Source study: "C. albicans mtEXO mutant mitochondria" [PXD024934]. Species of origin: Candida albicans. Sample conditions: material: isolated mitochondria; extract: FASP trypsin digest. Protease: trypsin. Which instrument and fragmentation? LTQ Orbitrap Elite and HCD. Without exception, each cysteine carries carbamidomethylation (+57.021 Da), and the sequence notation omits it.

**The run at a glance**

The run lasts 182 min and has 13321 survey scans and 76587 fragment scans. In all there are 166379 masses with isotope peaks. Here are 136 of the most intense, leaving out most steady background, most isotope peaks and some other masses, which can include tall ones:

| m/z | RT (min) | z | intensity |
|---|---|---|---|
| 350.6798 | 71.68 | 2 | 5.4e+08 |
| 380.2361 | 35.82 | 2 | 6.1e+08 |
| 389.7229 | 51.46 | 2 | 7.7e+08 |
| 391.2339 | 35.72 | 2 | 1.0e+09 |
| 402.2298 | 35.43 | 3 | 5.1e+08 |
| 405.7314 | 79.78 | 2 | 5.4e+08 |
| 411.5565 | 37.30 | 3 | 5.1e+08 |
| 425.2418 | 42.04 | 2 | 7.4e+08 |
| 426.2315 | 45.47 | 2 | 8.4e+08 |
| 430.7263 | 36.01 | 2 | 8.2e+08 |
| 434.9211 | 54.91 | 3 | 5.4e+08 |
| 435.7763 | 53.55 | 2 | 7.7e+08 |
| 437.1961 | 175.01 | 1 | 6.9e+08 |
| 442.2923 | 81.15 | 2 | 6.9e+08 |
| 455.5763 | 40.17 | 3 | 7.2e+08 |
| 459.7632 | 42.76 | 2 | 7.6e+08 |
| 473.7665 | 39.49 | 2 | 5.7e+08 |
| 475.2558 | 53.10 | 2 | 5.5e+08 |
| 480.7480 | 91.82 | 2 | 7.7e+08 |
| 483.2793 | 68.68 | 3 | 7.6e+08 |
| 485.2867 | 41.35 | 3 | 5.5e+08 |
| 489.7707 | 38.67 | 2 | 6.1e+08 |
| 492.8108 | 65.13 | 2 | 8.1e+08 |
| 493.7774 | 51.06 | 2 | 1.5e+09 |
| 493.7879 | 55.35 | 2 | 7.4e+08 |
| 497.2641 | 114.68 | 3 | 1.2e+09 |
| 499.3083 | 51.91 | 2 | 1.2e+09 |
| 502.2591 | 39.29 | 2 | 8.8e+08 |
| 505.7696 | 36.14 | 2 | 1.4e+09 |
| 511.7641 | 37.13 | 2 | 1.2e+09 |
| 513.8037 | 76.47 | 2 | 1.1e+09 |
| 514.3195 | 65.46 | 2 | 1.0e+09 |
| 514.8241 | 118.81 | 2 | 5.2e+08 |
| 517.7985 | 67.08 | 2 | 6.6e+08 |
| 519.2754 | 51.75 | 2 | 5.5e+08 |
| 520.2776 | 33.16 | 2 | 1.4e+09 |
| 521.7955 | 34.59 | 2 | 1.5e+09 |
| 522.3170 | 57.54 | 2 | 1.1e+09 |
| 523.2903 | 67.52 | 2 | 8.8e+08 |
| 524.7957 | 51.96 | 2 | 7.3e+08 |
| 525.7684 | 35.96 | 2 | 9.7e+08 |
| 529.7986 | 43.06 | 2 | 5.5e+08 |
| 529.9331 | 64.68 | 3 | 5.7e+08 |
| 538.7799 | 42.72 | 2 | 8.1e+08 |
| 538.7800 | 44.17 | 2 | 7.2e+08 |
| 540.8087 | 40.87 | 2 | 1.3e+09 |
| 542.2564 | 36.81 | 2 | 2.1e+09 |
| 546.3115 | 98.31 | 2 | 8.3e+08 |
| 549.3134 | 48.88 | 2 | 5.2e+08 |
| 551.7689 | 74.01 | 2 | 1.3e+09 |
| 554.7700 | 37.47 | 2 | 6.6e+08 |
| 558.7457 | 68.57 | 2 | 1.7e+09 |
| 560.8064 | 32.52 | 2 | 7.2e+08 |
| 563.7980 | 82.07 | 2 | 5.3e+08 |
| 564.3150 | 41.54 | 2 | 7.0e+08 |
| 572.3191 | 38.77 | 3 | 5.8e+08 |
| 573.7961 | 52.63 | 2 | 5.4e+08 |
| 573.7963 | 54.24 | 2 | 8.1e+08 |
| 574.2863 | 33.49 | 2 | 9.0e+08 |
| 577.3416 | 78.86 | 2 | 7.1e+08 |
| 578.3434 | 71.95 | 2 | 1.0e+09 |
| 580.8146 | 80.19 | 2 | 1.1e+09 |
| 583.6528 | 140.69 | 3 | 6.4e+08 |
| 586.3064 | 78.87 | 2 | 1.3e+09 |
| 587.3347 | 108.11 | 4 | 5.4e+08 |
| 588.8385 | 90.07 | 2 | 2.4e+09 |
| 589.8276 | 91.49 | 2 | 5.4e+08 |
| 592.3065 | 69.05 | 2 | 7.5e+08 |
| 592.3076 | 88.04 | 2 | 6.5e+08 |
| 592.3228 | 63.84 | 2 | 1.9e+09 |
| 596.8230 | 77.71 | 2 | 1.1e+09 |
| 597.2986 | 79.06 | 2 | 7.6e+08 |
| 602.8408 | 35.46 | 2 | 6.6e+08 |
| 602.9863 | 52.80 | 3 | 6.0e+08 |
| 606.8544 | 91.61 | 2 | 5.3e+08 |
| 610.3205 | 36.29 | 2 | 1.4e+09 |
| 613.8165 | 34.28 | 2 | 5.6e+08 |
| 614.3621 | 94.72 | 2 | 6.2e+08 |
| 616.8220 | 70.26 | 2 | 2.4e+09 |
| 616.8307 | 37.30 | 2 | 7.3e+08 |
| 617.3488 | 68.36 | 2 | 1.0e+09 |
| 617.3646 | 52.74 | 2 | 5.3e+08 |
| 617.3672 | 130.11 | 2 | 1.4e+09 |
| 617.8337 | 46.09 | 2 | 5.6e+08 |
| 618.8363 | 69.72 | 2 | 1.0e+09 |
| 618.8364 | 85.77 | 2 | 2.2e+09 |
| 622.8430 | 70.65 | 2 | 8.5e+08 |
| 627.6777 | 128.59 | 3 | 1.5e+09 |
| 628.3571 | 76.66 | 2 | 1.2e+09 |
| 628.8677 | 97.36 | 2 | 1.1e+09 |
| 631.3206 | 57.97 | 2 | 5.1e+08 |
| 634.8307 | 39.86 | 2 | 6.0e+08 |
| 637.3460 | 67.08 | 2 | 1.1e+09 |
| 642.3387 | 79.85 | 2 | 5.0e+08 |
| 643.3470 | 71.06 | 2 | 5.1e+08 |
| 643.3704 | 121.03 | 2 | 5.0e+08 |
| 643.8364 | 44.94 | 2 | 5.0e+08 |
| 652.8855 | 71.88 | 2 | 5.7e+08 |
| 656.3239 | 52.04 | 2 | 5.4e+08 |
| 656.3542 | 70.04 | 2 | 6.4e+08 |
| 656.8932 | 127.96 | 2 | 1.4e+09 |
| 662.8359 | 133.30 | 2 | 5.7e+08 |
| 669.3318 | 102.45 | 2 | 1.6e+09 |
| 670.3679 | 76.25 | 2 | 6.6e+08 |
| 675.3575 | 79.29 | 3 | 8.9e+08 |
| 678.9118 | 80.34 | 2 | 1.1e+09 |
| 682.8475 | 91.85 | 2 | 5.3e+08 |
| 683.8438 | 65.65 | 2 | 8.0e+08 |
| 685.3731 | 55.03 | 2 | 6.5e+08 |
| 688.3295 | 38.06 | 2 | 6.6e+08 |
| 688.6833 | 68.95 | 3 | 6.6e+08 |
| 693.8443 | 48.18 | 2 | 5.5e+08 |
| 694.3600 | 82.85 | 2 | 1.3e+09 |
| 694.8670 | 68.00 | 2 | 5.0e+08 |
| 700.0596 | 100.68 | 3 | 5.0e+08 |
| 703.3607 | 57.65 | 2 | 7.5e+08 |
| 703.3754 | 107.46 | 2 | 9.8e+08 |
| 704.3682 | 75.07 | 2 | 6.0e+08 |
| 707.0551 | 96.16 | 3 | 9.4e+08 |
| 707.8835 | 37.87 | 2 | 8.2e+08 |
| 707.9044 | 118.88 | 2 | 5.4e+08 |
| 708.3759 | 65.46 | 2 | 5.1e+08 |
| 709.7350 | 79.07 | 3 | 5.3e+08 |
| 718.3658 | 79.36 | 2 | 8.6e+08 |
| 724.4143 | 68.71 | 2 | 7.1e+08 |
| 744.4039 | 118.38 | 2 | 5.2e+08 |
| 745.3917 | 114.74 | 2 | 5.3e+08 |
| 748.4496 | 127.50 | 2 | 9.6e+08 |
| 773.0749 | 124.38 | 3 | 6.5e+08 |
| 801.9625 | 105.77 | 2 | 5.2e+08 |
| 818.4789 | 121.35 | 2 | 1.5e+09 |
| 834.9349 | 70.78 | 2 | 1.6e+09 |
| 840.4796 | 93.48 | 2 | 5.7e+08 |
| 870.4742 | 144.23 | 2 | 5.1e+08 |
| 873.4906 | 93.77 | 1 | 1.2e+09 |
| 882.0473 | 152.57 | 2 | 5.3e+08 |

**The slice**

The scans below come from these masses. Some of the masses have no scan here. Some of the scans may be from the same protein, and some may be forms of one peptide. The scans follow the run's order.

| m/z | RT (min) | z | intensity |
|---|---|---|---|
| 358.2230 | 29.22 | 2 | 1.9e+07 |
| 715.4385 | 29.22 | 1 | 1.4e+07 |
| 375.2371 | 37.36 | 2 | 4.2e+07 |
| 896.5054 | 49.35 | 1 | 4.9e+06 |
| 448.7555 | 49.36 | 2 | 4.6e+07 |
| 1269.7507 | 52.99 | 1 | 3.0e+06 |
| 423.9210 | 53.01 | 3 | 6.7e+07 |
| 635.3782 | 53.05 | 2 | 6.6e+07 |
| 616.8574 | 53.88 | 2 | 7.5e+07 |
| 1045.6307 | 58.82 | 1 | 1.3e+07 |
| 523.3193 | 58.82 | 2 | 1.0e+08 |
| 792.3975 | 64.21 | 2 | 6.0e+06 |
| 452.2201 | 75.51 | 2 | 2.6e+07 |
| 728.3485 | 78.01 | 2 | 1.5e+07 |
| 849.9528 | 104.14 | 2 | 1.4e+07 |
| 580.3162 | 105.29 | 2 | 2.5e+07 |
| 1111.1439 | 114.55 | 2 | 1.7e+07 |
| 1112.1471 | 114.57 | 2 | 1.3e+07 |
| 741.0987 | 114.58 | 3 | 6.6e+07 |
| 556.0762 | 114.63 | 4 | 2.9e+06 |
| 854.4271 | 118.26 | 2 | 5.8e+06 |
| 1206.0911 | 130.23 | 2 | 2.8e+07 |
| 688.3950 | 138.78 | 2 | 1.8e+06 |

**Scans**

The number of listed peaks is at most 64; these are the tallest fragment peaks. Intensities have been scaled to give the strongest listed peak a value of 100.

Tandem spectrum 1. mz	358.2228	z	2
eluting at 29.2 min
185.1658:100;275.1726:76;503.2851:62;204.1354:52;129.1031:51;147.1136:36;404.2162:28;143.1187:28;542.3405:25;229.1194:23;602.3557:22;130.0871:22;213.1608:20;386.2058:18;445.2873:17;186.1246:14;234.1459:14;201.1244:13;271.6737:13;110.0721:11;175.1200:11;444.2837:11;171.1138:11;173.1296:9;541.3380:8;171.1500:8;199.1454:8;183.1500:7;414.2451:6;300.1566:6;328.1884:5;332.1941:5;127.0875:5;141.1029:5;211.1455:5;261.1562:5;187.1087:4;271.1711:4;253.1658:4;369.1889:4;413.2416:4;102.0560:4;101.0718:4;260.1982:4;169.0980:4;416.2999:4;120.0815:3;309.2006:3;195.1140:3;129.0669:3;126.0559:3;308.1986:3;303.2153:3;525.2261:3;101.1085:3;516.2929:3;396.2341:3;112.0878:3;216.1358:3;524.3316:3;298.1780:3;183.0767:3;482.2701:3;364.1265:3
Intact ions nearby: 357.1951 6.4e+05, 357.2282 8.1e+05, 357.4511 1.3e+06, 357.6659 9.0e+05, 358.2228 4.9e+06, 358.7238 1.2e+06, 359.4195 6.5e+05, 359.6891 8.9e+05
Matches:
1. LVVEAGK 98%
Protein: Large ribosomal subunit protein uL11m (MRPL19, Q5AAS9)
Fragment annotation: int. AG-CO at 101.0718, Imm-K at 101.1085, Imm-E at 102.0560, int. AG at 129.0669, y1-H2O at 129.1031, y1-NH3 at 130.0871, y1 at 147.1136, int. VV-CO at 171.1500, a2 at 185.1658, y2-H2O at 186.1246, y2-NH3 at 187.1087, int. VV at 199.1454, int. VE-CO at 201.1244, y2 at 204.1354, b2 at 213.1608, int. VE at 229.1194, y3 at 275.1726, int. VEA at 300.1566, int. VVE at 328.1884, y4-H2O at 386.2058, y4 at 404.2162, y5 at 503.2851, y6 at 602.3557

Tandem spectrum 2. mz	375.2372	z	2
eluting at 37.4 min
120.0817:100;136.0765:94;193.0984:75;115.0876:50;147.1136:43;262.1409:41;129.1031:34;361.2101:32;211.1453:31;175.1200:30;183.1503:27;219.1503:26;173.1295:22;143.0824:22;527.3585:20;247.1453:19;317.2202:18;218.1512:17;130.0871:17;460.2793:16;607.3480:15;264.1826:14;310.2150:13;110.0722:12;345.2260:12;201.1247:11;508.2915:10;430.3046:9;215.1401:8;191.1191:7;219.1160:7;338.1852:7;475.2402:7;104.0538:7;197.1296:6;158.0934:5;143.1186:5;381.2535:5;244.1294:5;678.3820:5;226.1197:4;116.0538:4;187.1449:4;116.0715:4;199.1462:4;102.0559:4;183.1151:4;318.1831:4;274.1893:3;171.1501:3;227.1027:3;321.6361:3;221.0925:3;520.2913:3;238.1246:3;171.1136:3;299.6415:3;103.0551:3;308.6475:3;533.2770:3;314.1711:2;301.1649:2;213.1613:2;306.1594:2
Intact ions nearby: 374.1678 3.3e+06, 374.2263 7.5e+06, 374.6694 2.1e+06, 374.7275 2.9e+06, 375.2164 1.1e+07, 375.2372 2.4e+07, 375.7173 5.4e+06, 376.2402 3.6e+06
Matches: unidentified

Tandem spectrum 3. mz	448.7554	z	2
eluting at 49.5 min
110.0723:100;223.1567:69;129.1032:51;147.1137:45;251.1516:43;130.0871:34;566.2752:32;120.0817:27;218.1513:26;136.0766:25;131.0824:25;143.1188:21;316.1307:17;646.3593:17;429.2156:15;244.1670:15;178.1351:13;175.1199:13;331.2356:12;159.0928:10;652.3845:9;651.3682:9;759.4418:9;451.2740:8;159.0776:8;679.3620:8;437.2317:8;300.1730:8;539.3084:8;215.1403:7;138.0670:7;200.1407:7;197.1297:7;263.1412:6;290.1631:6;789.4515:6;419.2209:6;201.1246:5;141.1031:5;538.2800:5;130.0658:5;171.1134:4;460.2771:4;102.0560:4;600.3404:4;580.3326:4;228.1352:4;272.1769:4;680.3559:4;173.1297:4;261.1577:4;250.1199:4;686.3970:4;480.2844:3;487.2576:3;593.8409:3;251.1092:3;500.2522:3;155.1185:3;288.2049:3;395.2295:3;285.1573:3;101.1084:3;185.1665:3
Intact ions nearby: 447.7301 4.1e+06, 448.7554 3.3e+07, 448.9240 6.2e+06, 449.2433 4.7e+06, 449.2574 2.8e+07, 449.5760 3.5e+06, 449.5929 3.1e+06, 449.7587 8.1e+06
Matches:
1. HIWEIAK 99%
Protein: Large ribosomal subunit protein uL11m (MRPL19, Q5AAS9)
Fragment annotation: Imm-K at 101.1084, Imm-E at 102.0560, Imm-H at 110.0723, y1-H2O at 129.1032, y1-NH3 at 130.0871, y1 at 147.1137, Imm-W at 159.0928, y2-H2O at 200.1407, y2-NH3 at 201.1246, y2 at 218.1513, a2 at 223.1567, b2 at 251.1516, int. IW-CO at 272.1769, int. IW at 300.1730, int. WE at 316.1307, y3 at 331.2356, b3-H2O at 419.2209, int. IWE at 429.2156, b3 at 437.2317, y4 at 460.2771, int. WEIA at 500.2522, a4 at 538.2800, b4 at 566.2752, y5 at 646.3593, a5 at 651.3682, b5 at 679.3620, y6 at 759.4418

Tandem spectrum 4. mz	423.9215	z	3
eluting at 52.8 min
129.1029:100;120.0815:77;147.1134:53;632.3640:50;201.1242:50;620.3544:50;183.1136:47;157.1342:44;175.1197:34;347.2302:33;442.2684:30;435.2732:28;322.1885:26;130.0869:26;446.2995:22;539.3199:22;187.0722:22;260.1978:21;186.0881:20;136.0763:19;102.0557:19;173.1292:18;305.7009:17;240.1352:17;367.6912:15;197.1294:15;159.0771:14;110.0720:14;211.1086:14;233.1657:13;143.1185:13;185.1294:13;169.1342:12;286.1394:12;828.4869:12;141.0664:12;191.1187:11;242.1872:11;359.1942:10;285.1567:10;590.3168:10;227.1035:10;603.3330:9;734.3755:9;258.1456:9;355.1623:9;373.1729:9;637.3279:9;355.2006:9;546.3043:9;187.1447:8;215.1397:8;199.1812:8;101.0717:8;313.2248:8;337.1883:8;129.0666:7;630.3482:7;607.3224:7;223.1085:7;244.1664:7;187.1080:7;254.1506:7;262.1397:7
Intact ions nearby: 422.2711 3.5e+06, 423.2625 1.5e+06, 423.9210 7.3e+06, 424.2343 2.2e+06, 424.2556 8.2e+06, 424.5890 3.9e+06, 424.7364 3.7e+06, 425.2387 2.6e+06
Matches:
1. ALKEPVGEVSLK 99%
Protein: Large ribosomal subunit protein uL11m (MRPL19, Q5AAS9)
Fragment annotation: Imm-E at 102.0557, y1-H2O at 129.1029, y1-NH3 at 130.0869, y1 at 147.1134, a2 at 157.1342, b2 at 185.1294, y4-NH3^2 at 215.1397, y2-H2O at 242.1872, int. PVG at 254.1506, y2 at 260.1978, int. VGE at 286.1394, b3 at 313.2248, int. KEP-H2O at 337.1883, y3 at 347.2302, int. KEP at 355.2006, int. GEVS at 373.1729, b4 at 442.2684, y4 at 446.2995, b5 at 539.3199, y6 at 632.3640, y8 at 828.4869

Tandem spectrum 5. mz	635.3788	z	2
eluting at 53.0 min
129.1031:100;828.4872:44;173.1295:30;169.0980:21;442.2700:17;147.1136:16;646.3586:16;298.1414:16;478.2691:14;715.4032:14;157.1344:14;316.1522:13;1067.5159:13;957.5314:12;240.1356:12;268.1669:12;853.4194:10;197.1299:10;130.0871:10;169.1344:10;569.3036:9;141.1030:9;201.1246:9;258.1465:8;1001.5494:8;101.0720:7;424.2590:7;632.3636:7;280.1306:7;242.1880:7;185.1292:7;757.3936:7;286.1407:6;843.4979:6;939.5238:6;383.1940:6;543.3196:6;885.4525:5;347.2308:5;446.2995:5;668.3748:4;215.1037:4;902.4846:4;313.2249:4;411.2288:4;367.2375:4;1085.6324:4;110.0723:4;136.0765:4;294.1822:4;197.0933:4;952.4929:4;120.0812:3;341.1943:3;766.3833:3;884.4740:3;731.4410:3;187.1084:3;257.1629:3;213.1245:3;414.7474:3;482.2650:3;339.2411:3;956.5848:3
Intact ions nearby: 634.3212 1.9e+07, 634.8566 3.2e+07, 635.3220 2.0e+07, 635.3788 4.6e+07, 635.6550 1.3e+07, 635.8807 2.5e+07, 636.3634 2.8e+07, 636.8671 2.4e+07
The same neutral mass as scan 4, at another charge and at about the same time. The peaks in common include scan 4's b2, b3, b4, y1, y3, y4, y6 and y8.
Matches:
1. ALKEPVGEVSLK 99%
Protein: Large ribosomal subunit protein uL11m (MRPL19, Q5AAS9)
Fragment annotation: y1-H2O at 129.1031, y1-NH3 at 130.0871, y1 at 147.1136, a2 at 157.1344, b2 at 185.1292, y2-H2O at 242.1880, int. VGE at 286.1407, int. EVS-H2O at 298.1414, b3 at 313.2249, int. EVS at 316.1522, y3 at 347.2308, int. EPVG at 383.1940, y8^2 at 414.7474, b4-H2O at 424.2590, b4 at 442.2700, y4 at 446.2995, int. PVGEV at 482.2650, y10^2 at 543.3196, y6 at 632.3636, y7 at 731.4410, y8 at 828.4872, y9-H2O at 939.5238, y9 at 957.5314, y10 at 1085.6324
Looks chimeric with: APVVQQPAPSFK (2+), giving b2 at 169.0980, b3 at 268.1669, y2 at 294.1822, b4 at 367.2375, y4 at 478.2691, y6 at 646.3586, y9 at 1001.5494

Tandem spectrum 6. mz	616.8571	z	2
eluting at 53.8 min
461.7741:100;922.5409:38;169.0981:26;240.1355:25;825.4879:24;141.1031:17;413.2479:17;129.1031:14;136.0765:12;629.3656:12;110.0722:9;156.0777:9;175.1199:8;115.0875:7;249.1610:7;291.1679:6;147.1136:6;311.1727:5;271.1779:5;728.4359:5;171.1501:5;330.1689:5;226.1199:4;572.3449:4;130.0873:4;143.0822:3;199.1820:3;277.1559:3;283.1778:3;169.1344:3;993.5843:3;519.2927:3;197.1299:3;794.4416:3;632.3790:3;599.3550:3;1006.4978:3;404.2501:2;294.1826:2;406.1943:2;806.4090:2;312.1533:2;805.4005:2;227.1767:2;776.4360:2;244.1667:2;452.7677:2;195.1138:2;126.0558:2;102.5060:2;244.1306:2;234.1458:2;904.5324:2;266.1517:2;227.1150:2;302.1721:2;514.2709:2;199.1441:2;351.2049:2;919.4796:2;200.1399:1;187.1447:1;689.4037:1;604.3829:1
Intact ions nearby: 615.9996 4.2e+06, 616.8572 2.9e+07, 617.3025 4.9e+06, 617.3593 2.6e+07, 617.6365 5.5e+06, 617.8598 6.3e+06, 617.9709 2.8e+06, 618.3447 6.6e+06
Matches:
1. AAPAPPVGPALGSK 99%
Protein: Large ribosomal subunit protein uL11m (MRPL19, Q5AAS9)
Fragment annotation: a2 at 115.0875, y1-H2O at 129.1031, y1-NH3 at 130.0873, int. AP-CO at 141.1031, b2 at 143.0822, y1 at 147.1136, int. AP at 169.0981, int. PV-CO at 169.1344, int. PP at 195.1138, int. PV at 197.1299, int. GPA at 226.1199, y2 at 234.1458, b3 at 240.1355, int. PAP at 266.1517, a4 at 283.1778, y3 at 291.1679, int. PPV at 294.1826, b4 at 311.1727, int. PPVG at 351.2049, y4 at 404.2501, y9^2 at 413.2479, y10-H2O^2 at 452.7677, y10^2 at 461.7741, int. PAPPVG at 519.2927, y6 at 572.3449, y7 at 629.3656, y8 at 728.4359, y9 at 825.4879, y10-H2O at 904.5324, y10 at 922.5409, y11 at 993.5843

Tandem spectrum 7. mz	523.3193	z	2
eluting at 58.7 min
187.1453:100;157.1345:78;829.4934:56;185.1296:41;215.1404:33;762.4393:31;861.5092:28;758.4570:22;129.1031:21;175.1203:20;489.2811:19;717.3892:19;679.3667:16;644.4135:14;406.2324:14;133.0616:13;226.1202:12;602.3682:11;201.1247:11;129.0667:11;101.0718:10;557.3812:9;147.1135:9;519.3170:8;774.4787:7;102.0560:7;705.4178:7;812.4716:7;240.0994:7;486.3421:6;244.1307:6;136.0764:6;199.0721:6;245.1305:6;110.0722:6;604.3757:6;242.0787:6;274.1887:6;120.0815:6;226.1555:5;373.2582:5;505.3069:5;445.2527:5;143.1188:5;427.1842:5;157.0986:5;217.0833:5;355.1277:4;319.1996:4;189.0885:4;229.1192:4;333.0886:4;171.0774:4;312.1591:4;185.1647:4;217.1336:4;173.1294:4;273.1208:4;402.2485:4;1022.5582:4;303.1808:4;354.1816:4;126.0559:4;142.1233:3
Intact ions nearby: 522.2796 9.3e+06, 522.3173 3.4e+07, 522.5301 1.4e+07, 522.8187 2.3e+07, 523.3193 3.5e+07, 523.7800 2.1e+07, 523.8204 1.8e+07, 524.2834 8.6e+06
Matches:
1. AIVGSVISTAK 99%
Protein: Large ribosomal subunit protein uL11m (MRPL19, Q5AAS9)
Fragment annotation: y1-H2O at 129.1031, y1 at 147.1135, a2 at 157.1345, b2 at 185.1296, y2-NH3 at 201.1247, int. VGS-H2O at 226.1202, int. VGS at 244.1307, y3 at 319.1996, y4 at 406.2324, y5 at 519.3170, y7 at 705.4178, y8 at 762.4393, y9 at 861.5092
Looks chimeric with: TLANSALVVR (2+), giving y1 at 175.1203, b2 at 215.1404, y2 at 274.1887, y3 at 373.2582, y4 at 486.3421, y5 at 557.3812, y6 at 644.4135, y7 at 758.4570, y8 at 829.4934

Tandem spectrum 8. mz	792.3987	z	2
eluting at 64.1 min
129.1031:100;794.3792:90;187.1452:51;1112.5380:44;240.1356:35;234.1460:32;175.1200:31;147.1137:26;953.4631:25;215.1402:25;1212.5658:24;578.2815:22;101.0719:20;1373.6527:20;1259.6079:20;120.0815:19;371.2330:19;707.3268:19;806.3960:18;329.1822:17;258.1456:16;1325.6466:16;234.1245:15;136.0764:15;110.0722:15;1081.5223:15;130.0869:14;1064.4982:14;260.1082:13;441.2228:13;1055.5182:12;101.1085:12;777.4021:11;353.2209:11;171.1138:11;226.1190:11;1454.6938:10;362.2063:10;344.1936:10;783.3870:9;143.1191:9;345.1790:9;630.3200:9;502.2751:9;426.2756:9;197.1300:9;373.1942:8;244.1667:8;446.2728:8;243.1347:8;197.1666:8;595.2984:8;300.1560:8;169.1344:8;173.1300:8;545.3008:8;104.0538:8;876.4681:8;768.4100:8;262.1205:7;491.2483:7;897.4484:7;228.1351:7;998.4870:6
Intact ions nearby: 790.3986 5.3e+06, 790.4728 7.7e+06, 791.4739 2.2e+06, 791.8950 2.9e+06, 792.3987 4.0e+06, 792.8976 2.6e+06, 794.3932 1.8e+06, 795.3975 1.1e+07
Matches:
1. KEIMQFVESEQSK as its M+1 isotope 99%
Protein: Mitochondrial import inner membrane translocase subunit TIM8 (TIM8, Q59MI8)
Fragment annotation: Imm-Q at 101.0719, a1 at 101.1085, Imm-M at 104.0538, Imm-F at 120.0815, y1-H2O at 129.1031, y1-NH3 at 130.0869, y1 at 147.1137, y2 at 234.1460, b2-H2O at 240.1356, b2 at 258.1456, y3-H2O at 344.1936, y3-NH3 at 345.1790, b3-H2O at 353.2209, y3 at 362.2063, b3 at 371.2330, int. IMQ at 373.1942, y4 at 491.2483, b4 at 502.2751, y5 at 578.2815, y6 at 707.3268, b6 at 777.4021, parent-NH3^2 at 783.3870, y7 at 806.3960, b7 at 876.4681, y8 at 953.4631, y9-NH3 at 1064.4982, y9 at 1081.5223, y10 at 1212.5658, y11 at 1325.6466, y12 at 1454.6938

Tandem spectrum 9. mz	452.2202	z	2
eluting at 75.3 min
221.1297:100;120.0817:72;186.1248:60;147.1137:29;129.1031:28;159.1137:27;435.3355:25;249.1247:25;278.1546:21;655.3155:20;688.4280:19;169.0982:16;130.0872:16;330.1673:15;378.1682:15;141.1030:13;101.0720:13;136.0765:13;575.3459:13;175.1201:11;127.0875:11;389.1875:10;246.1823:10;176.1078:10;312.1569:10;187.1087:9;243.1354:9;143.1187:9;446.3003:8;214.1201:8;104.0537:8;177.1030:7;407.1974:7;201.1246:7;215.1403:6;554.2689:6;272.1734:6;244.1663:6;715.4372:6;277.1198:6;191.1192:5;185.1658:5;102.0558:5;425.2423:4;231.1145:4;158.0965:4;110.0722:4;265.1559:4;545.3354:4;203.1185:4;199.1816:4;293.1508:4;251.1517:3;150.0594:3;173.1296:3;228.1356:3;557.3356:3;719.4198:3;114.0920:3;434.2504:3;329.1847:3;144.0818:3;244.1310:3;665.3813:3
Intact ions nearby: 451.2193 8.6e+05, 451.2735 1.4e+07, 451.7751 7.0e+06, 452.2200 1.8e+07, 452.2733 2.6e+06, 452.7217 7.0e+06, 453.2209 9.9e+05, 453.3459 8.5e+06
Matches:
1. TFTFEMK 99%
Protein: Large ribosomal subunit protein uL11m (MRPL19, Q5AAS9)
Fragment annotation: Imm-E at 102.0558, Imm-M at 104.0537, Imm-F at 120.0817, y1-H2O at 129.1031, y1-NH3 at 130.0872, y1 at 147.1137, a2 at 221.1297, b2-H2O at 231.1145, b2 at 249.1247, y2 at 278.1546, int. TFE at 378.1682, y3-H2O at 389.1875, y3 at 407.1974, y4 at 554.2689, y5 at 655.3155

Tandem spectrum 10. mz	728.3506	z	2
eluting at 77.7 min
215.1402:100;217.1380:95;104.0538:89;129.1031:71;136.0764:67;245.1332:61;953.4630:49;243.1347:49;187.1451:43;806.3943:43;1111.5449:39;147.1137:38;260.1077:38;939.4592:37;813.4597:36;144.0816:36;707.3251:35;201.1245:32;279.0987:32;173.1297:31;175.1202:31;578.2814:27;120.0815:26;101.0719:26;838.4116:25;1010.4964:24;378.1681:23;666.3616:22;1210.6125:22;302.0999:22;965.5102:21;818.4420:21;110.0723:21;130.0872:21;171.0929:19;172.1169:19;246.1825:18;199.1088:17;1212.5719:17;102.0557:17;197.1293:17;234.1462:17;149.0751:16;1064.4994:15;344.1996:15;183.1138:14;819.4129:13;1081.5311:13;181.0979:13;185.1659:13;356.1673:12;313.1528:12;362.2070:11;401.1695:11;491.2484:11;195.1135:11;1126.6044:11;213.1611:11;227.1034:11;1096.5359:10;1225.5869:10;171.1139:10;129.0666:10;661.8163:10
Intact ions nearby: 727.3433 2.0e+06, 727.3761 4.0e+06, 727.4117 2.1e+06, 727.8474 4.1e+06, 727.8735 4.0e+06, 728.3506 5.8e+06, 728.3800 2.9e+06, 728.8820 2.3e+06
Matches:
1. EIMQFVESEQSK as its M+1 isotope 99%
Protein: Mitochondrial import inner membrane translocase subunit TIM8 (TIM8, Q59MI8)
Fragment annotation: Imm-Q at 101.0719, a1 at 102.0557, Imm-M at 104.0538, Imm-F at 120.0815, y1-H2O at 129.1031, y1-NH3 at 130.0872, y1 at 147.1137, a2 at 215.1402, y2 at 234.1462, b2 at 243.1347, b3-H2O at 356.1673, y3 at 362.2070, y4 at 491.2484, y5 at 578.2814, y6 at 707.3251, y7 at 806.3943, y8 at 953.4630, y9-NH3 at 1064.4994, y9 at 1081.5311, y10 at 1212.5719

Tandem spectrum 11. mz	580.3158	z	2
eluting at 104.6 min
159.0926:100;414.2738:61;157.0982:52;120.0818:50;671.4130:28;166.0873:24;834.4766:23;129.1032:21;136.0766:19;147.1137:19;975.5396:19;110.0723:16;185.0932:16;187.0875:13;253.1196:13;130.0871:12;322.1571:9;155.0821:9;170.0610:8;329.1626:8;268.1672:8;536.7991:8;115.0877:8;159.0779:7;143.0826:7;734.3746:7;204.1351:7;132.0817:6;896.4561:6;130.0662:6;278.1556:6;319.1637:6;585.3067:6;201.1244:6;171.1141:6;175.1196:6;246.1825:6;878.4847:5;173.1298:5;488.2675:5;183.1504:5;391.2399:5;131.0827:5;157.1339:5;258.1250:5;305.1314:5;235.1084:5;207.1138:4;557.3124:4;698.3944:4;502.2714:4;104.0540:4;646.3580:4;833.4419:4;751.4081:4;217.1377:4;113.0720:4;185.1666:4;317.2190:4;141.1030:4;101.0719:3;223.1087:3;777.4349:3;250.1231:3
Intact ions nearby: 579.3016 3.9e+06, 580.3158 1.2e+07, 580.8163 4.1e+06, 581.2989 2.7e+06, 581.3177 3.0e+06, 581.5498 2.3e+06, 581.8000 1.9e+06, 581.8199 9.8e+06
Matches:
1. SPPTSWLLMK 99%
Protein: Large ribosomal subunit protein uL11m (MRPL19, Q5AAS9)
Fragment annotation: Imm-M at 104.0540, y1-H2O at 129.1032, y1-NH3 at 130.0871, y1 at 147.1137, a2 at 157.0982, Imm-W at 159.0926, b2 at 185.0932, y2 at 278.1556, y3 at 391.2399, y8^2 at 488.2675, y9^2 at 536.7991, int. PTSWL at 585.3067, int. PTSWLL at 698.3944, y6 at 777.4349, y7 at 878.4847, y8 at 975.5396

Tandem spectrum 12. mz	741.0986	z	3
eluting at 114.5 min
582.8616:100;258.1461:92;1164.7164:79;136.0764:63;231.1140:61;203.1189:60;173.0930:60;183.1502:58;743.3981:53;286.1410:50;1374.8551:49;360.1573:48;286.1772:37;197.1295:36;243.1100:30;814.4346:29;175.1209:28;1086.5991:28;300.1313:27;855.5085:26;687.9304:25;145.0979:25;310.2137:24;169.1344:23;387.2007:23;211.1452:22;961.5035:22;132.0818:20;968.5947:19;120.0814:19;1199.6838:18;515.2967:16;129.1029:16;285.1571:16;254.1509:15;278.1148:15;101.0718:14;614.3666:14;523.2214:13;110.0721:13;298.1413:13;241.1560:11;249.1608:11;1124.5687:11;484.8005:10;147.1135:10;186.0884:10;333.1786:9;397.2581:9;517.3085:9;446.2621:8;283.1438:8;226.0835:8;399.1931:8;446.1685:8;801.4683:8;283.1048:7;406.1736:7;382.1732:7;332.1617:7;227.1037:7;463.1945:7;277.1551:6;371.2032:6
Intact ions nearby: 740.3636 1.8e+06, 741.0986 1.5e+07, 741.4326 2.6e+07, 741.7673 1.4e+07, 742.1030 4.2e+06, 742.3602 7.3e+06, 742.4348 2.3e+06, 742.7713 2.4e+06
Matches:
1. TAIYNQGVPIPVIIQVKPDR 99%
Protein: Large ribosomal subunit protein uL11m (MRPL19, Q5AAS9)
Fragment annotation: Imm-Q at 101.0718, Imm-Y at 136.0764, a2 at 145.0979, int. VP-CO at 169.1344, b2 at 173.0930, y1 at 175.1209, int. PI-CO at 183.1502, int. QG at 186.0884, int. VP at 197.1295, int. PI at 211.1452, int. NQ at 243.1100, int. IY-CO at 249.1608, int. GVP at 254.1509, int. IY at 277.1551, int. YN at 278.1148, int. QGV at 285.1571, b3 at 286.1772, int. NQG at 300.1313, int. VPI at 310.2137, y3 at 387.2007, int. YNQ at 406.1736, int. YNQG at 463.1945, y8^2 at 484.8005, y4 at 515.2967, y10^2 at 582.8616, y5 at 614.3666, y12^2 at 687.9304, y7 at 855.5085, y8 at 968.5947, y10 at 1164.7164, y12 at 1374.8551

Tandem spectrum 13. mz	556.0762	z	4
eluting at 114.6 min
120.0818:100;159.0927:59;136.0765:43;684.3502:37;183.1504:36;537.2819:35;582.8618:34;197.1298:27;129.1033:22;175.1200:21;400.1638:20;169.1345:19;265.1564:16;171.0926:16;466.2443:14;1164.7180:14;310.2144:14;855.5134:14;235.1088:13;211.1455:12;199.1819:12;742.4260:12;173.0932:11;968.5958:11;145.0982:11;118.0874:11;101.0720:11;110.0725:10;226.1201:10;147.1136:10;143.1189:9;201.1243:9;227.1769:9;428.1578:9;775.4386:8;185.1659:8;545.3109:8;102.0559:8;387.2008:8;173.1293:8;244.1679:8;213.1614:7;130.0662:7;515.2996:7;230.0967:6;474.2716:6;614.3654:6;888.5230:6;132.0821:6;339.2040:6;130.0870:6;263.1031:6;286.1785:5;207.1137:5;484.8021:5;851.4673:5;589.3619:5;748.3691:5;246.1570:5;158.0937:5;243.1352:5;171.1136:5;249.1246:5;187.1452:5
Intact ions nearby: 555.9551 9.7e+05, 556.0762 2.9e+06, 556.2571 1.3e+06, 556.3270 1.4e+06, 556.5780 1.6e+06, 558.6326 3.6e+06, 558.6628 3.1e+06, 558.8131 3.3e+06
The same neutral mass as scan 12, at another charge and at about the same time. Shared peaks include scan 12's y3, y4, y5, y7, y8, y8^2, y10 and y10^2.
Matches:
1. TAIYNQGVPIPVIIQVKPDR 99%
Protein: Large ribosomal subunit protein uL11m (MRPL19, Q5AAS9)
Fragment annotation: Imm-Q at 101.0720, Imm-Y at 136.0765, a2 at 145.0982, y1-NH3 at 158.0937, b2 at 173.0932, y1 at 175.1200, b3 at 286.1785, int. VPI at 310.2144, y3 at 387.2008, y8^2 at 484.8021, y4 at 515.2996, y10^2 at 582.8618, y5 at 614.3654, y6 at 742.4260, b7 at 748.3691, y7 at 855.5134, y8 at 968.5958, y10 at 1164.7180

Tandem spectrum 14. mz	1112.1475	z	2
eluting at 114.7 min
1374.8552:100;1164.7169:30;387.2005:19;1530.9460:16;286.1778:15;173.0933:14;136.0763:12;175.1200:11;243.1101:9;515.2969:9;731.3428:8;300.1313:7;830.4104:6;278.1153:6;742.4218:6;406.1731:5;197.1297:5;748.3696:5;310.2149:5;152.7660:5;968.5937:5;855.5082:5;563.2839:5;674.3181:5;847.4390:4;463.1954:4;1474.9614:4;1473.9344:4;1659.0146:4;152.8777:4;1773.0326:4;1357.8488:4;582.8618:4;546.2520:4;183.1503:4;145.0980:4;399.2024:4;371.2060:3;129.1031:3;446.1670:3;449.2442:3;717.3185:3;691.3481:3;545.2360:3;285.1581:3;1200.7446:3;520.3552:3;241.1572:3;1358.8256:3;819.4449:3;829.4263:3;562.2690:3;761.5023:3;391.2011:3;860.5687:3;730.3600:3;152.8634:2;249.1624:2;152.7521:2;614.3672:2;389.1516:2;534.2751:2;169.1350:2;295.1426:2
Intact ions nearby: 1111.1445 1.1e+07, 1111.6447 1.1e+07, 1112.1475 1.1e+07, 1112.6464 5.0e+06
Matches:
1. TAIYNQGVPIPVIIQVKPDR as its M+2 isotope 99%
Protein: Large ribosomal subunit protein uL11m (MRPL19, Q5AAS9)
Fragment annotation: Imm-Y at 136.0763, a2 at 145.0980, int. VP-CO at 169.1350, b2 at 173.0933, y1 at 175.1200, int. VP at 197.1297, int. NQ at 243.1101, int. YN at 278.1153, int. QGV at 285.1581, b3 at 286.1778, int. NQG at 300.1313, int. VPI at 310.2149, y3 at 387.2005, int. IYN at 391.2011, int. NQGV at 399.2024, int. YNQ at 406.1731, b4 at 449.2442, int. YNQG at 463.1954, y4 at 515.2969, int. PIPVI at 520.3552, b5-NH3 at 546.2520, b5 at 563.2839, y10^2 at 582.8618, y5 at 614.3672, b6-NH3 at 674.3181, b6 at 691.3481, b7-H2O at 730.3600, b7-NH3 at 731.3428, y6 at 742.4218, b7 at 748.3696, a8 at 819.4449, b8-H2O at 829.4263, b8-NH3 at 830.4104, b8 at 847.4390, y7 at 855.5082, y8 at 968.5937, y10 at 1164.7169, y12 at 1374.8552, y13 at 1473.9344, y14 at 1530.9460, y15 at 1659.0146, y16 at 1773.0326

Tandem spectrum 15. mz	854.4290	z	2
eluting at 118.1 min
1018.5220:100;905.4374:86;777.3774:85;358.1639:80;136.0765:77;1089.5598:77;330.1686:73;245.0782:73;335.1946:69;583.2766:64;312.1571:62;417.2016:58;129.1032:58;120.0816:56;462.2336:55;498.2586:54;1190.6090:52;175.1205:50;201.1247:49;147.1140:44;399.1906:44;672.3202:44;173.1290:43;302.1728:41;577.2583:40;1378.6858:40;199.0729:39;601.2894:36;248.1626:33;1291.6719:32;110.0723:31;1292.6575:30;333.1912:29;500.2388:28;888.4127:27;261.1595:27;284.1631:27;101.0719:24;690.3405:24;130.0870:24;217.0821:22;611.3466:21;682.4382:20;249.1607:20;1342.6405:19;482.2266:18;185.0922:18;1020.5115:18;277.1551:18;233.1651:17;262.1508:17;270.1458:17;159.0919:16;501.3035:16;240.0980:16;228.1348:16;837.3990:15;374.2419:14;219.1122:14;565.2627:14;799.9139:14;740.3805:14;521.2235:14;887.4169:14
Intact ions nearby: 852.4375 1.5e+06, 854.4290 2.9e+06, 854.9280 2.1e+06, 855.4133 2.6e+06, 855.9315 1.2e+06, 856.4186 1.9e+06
Matches:
1. (+42.01)-SSLSTTAIQSLDEASR 99%
Protein: Mitochondrial import inner membrane translocase subunit TIM8 (TIM8, Q59MI8)
Fragment annotation: Imm-Q at 101.0719, int. SL-CO at 173.1290, y1 at 175.1205, b2-H2O at 199.0729, int. SL at 201.1247, b2 at 217.0821, int. DE at 245.0782, y2 at 262.1508, a3 at 302.1728, b3-H2O at 312.1571, b3 at 330.1686, y3 at 333.1912, int. LDE at 358.1639, b4-H2O at 399.1906, b4 at 417.2016, y4 at 462.2336, b5-H2O at 500.2388, y5 at 577.2583, b6-H2O at 601.2894, b7-H2O at 672.3202, b7 at 690.3405, y7 at 777.3774, y8-H2O at 887.4169, y8-NH3 at 888.4127, y8 at 905.4374, b10 at 1018.5220, y10 at 1089.5598, y11 at 1190.6090, y12 at 1291.6719, y13 at 1378.6858

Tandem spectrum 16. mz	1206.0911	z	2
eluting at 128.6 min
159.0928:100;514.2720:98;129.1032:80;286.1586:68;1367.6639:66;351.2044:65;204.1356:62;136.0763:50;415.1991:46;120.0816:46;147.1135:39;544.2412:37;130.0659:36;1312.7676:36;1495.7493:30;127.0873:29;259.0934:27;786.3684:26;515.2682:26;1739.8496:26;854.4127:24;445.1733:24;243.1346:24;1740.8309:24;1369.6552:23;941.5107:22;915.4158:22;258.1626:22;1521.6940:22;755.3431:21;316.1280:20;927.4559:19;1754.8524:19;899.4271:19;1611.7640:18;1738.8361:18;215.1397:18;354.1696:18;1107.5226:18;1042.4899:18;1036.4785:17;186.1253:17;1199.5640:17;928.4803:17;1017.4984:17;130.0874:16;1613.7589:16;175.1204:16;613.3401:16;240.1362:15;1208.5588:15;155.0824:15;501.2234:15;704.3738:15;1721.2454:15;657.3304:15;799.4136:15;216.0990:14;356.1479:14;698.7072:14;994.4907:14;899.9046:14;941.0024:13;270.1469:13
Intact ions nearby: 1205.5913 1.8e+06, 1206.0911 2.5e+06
Matches: unidentified
Several fragments fit a peptide of similar m/z: VWEELEEKPLDDQWVYFGK (2+), giving y1 at 147.1135, y2 at 204.1356, y3 at 351.2044, b3 at 415.1991, b4 at 544.2412, b6 at 786.3684, y6 at 799.4136, b7 at 915.4158, y11 at 1367.6639, y12 at 1495.7493, b13 at 1611.7640

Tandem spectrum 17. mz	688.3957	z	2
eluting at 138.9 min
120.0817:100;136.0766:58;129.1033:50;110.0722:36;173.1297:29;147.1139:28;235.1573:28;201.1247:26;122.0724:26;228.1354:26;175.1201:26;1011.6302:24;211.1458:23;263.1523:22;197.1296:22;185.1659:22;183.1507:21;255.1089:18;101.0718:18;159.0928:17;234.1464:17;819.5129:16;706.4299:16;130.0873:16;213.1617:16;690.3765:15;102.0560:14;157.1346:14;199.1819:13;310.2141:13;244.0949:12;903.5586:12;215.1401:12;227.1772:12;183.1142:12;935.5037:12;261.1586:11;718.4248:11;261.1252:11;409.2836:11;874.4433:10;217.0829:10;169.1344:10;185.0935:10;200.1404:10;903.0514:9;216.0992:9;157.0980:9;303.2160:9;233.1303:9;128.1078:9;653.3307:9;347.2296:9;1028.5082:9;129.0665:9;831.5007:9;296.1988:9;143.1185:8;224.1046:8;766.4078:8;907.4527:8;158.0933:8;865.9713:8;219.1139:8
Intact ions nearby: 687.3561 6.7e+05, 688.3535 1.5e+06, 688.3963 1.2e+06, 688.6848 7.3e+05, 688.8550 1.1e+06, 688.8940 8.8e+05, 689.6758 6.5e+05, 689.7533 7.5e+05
Matches: not identified

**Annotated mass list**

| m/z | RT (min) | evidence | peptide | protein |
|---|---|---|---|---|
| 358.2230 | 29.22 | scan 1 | LVVEAGK | MRPL19 |
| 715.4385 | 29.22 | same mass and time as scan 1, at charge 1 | LVVEAGK | MRPL19 |
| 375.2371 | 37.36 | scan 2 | not assigned | - |
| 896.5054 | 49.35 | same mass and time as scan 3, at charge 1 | HIWEIAK | MRPL19 |
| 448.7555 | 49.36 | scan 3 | HIWEIAK | MRPL19 |
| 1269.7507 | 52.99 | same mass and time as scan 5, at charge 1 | ALKEPVGEVSLK | MRPL19 |
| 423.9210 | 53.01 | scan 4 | ALKEPVGEVSLK | MRPL19 |
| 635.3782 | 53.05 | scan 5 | ALKEPVGEVSLK | MRPL19 |
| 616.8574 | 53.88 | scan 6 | AAPAPPVGPALGSK | MRPL19 |
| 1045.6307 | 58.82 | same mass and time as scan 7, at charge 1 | AIVGSVISTAK | MRPL19 |
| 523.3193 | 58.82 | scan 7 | AIVGSVISTAK | MRPL19 |
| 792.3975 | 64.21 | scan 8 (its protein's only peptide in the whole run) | KEIMQFVESEQSK as its M+1 isotope | TIM8 (rests on one peptide) |
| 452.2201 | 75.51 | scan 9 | TFTFEMK | MRPL19 |
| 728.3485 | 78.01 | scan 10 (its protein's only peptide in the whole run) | EIMQFVESEQSK as its M+1 isotope | TIM8 (rests on one peptide) |
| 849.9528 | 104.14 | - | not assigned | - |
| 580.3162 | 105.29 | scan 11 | SPPTSWLLMK | MRPL19 |
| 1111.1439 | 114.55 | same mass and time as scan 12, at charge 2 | TAIYNQGVPIPVIIQVKPDR | MRPL19 |
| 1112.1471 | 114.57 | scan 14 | TAIYNQGVPIPVIIQVKPDR as its M+2 isotope | MRPL19 |
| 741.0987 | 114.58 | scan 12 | TAIYNQGVPIPVIIQVKPDR | MRPL19 |
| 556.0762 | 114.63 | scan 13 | TAIYNQGVPIPVIIQVKPDR | MRPL19 |
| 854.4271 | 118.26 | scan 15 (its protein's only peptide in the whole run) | (+42.01)-SSLSTTAIQSLDEASR | TIM8 (rests on one peptide) |
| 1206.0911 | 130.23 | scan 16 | not assigned | - |
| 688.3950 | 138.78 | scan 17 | not assigned | - |

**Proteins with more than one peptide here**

- Scans 1, 3, 4, 5, 6, 7, 9, 11, 12, 13 and 14: 8 peptides of Large ribosomal subunit protein uL11m (MRPL19, Q5AAS9). These scans cover residues 10-30, 45-81, 92-110 and 125-135 of its 143 residues.
- Scans 8, 10 and 15: 3 peptides of Mitochondrial import inner membrane translocase subunit TIM8 (TIM8, Q59MI8). These scans cover residues 2-30 of its 88 residues.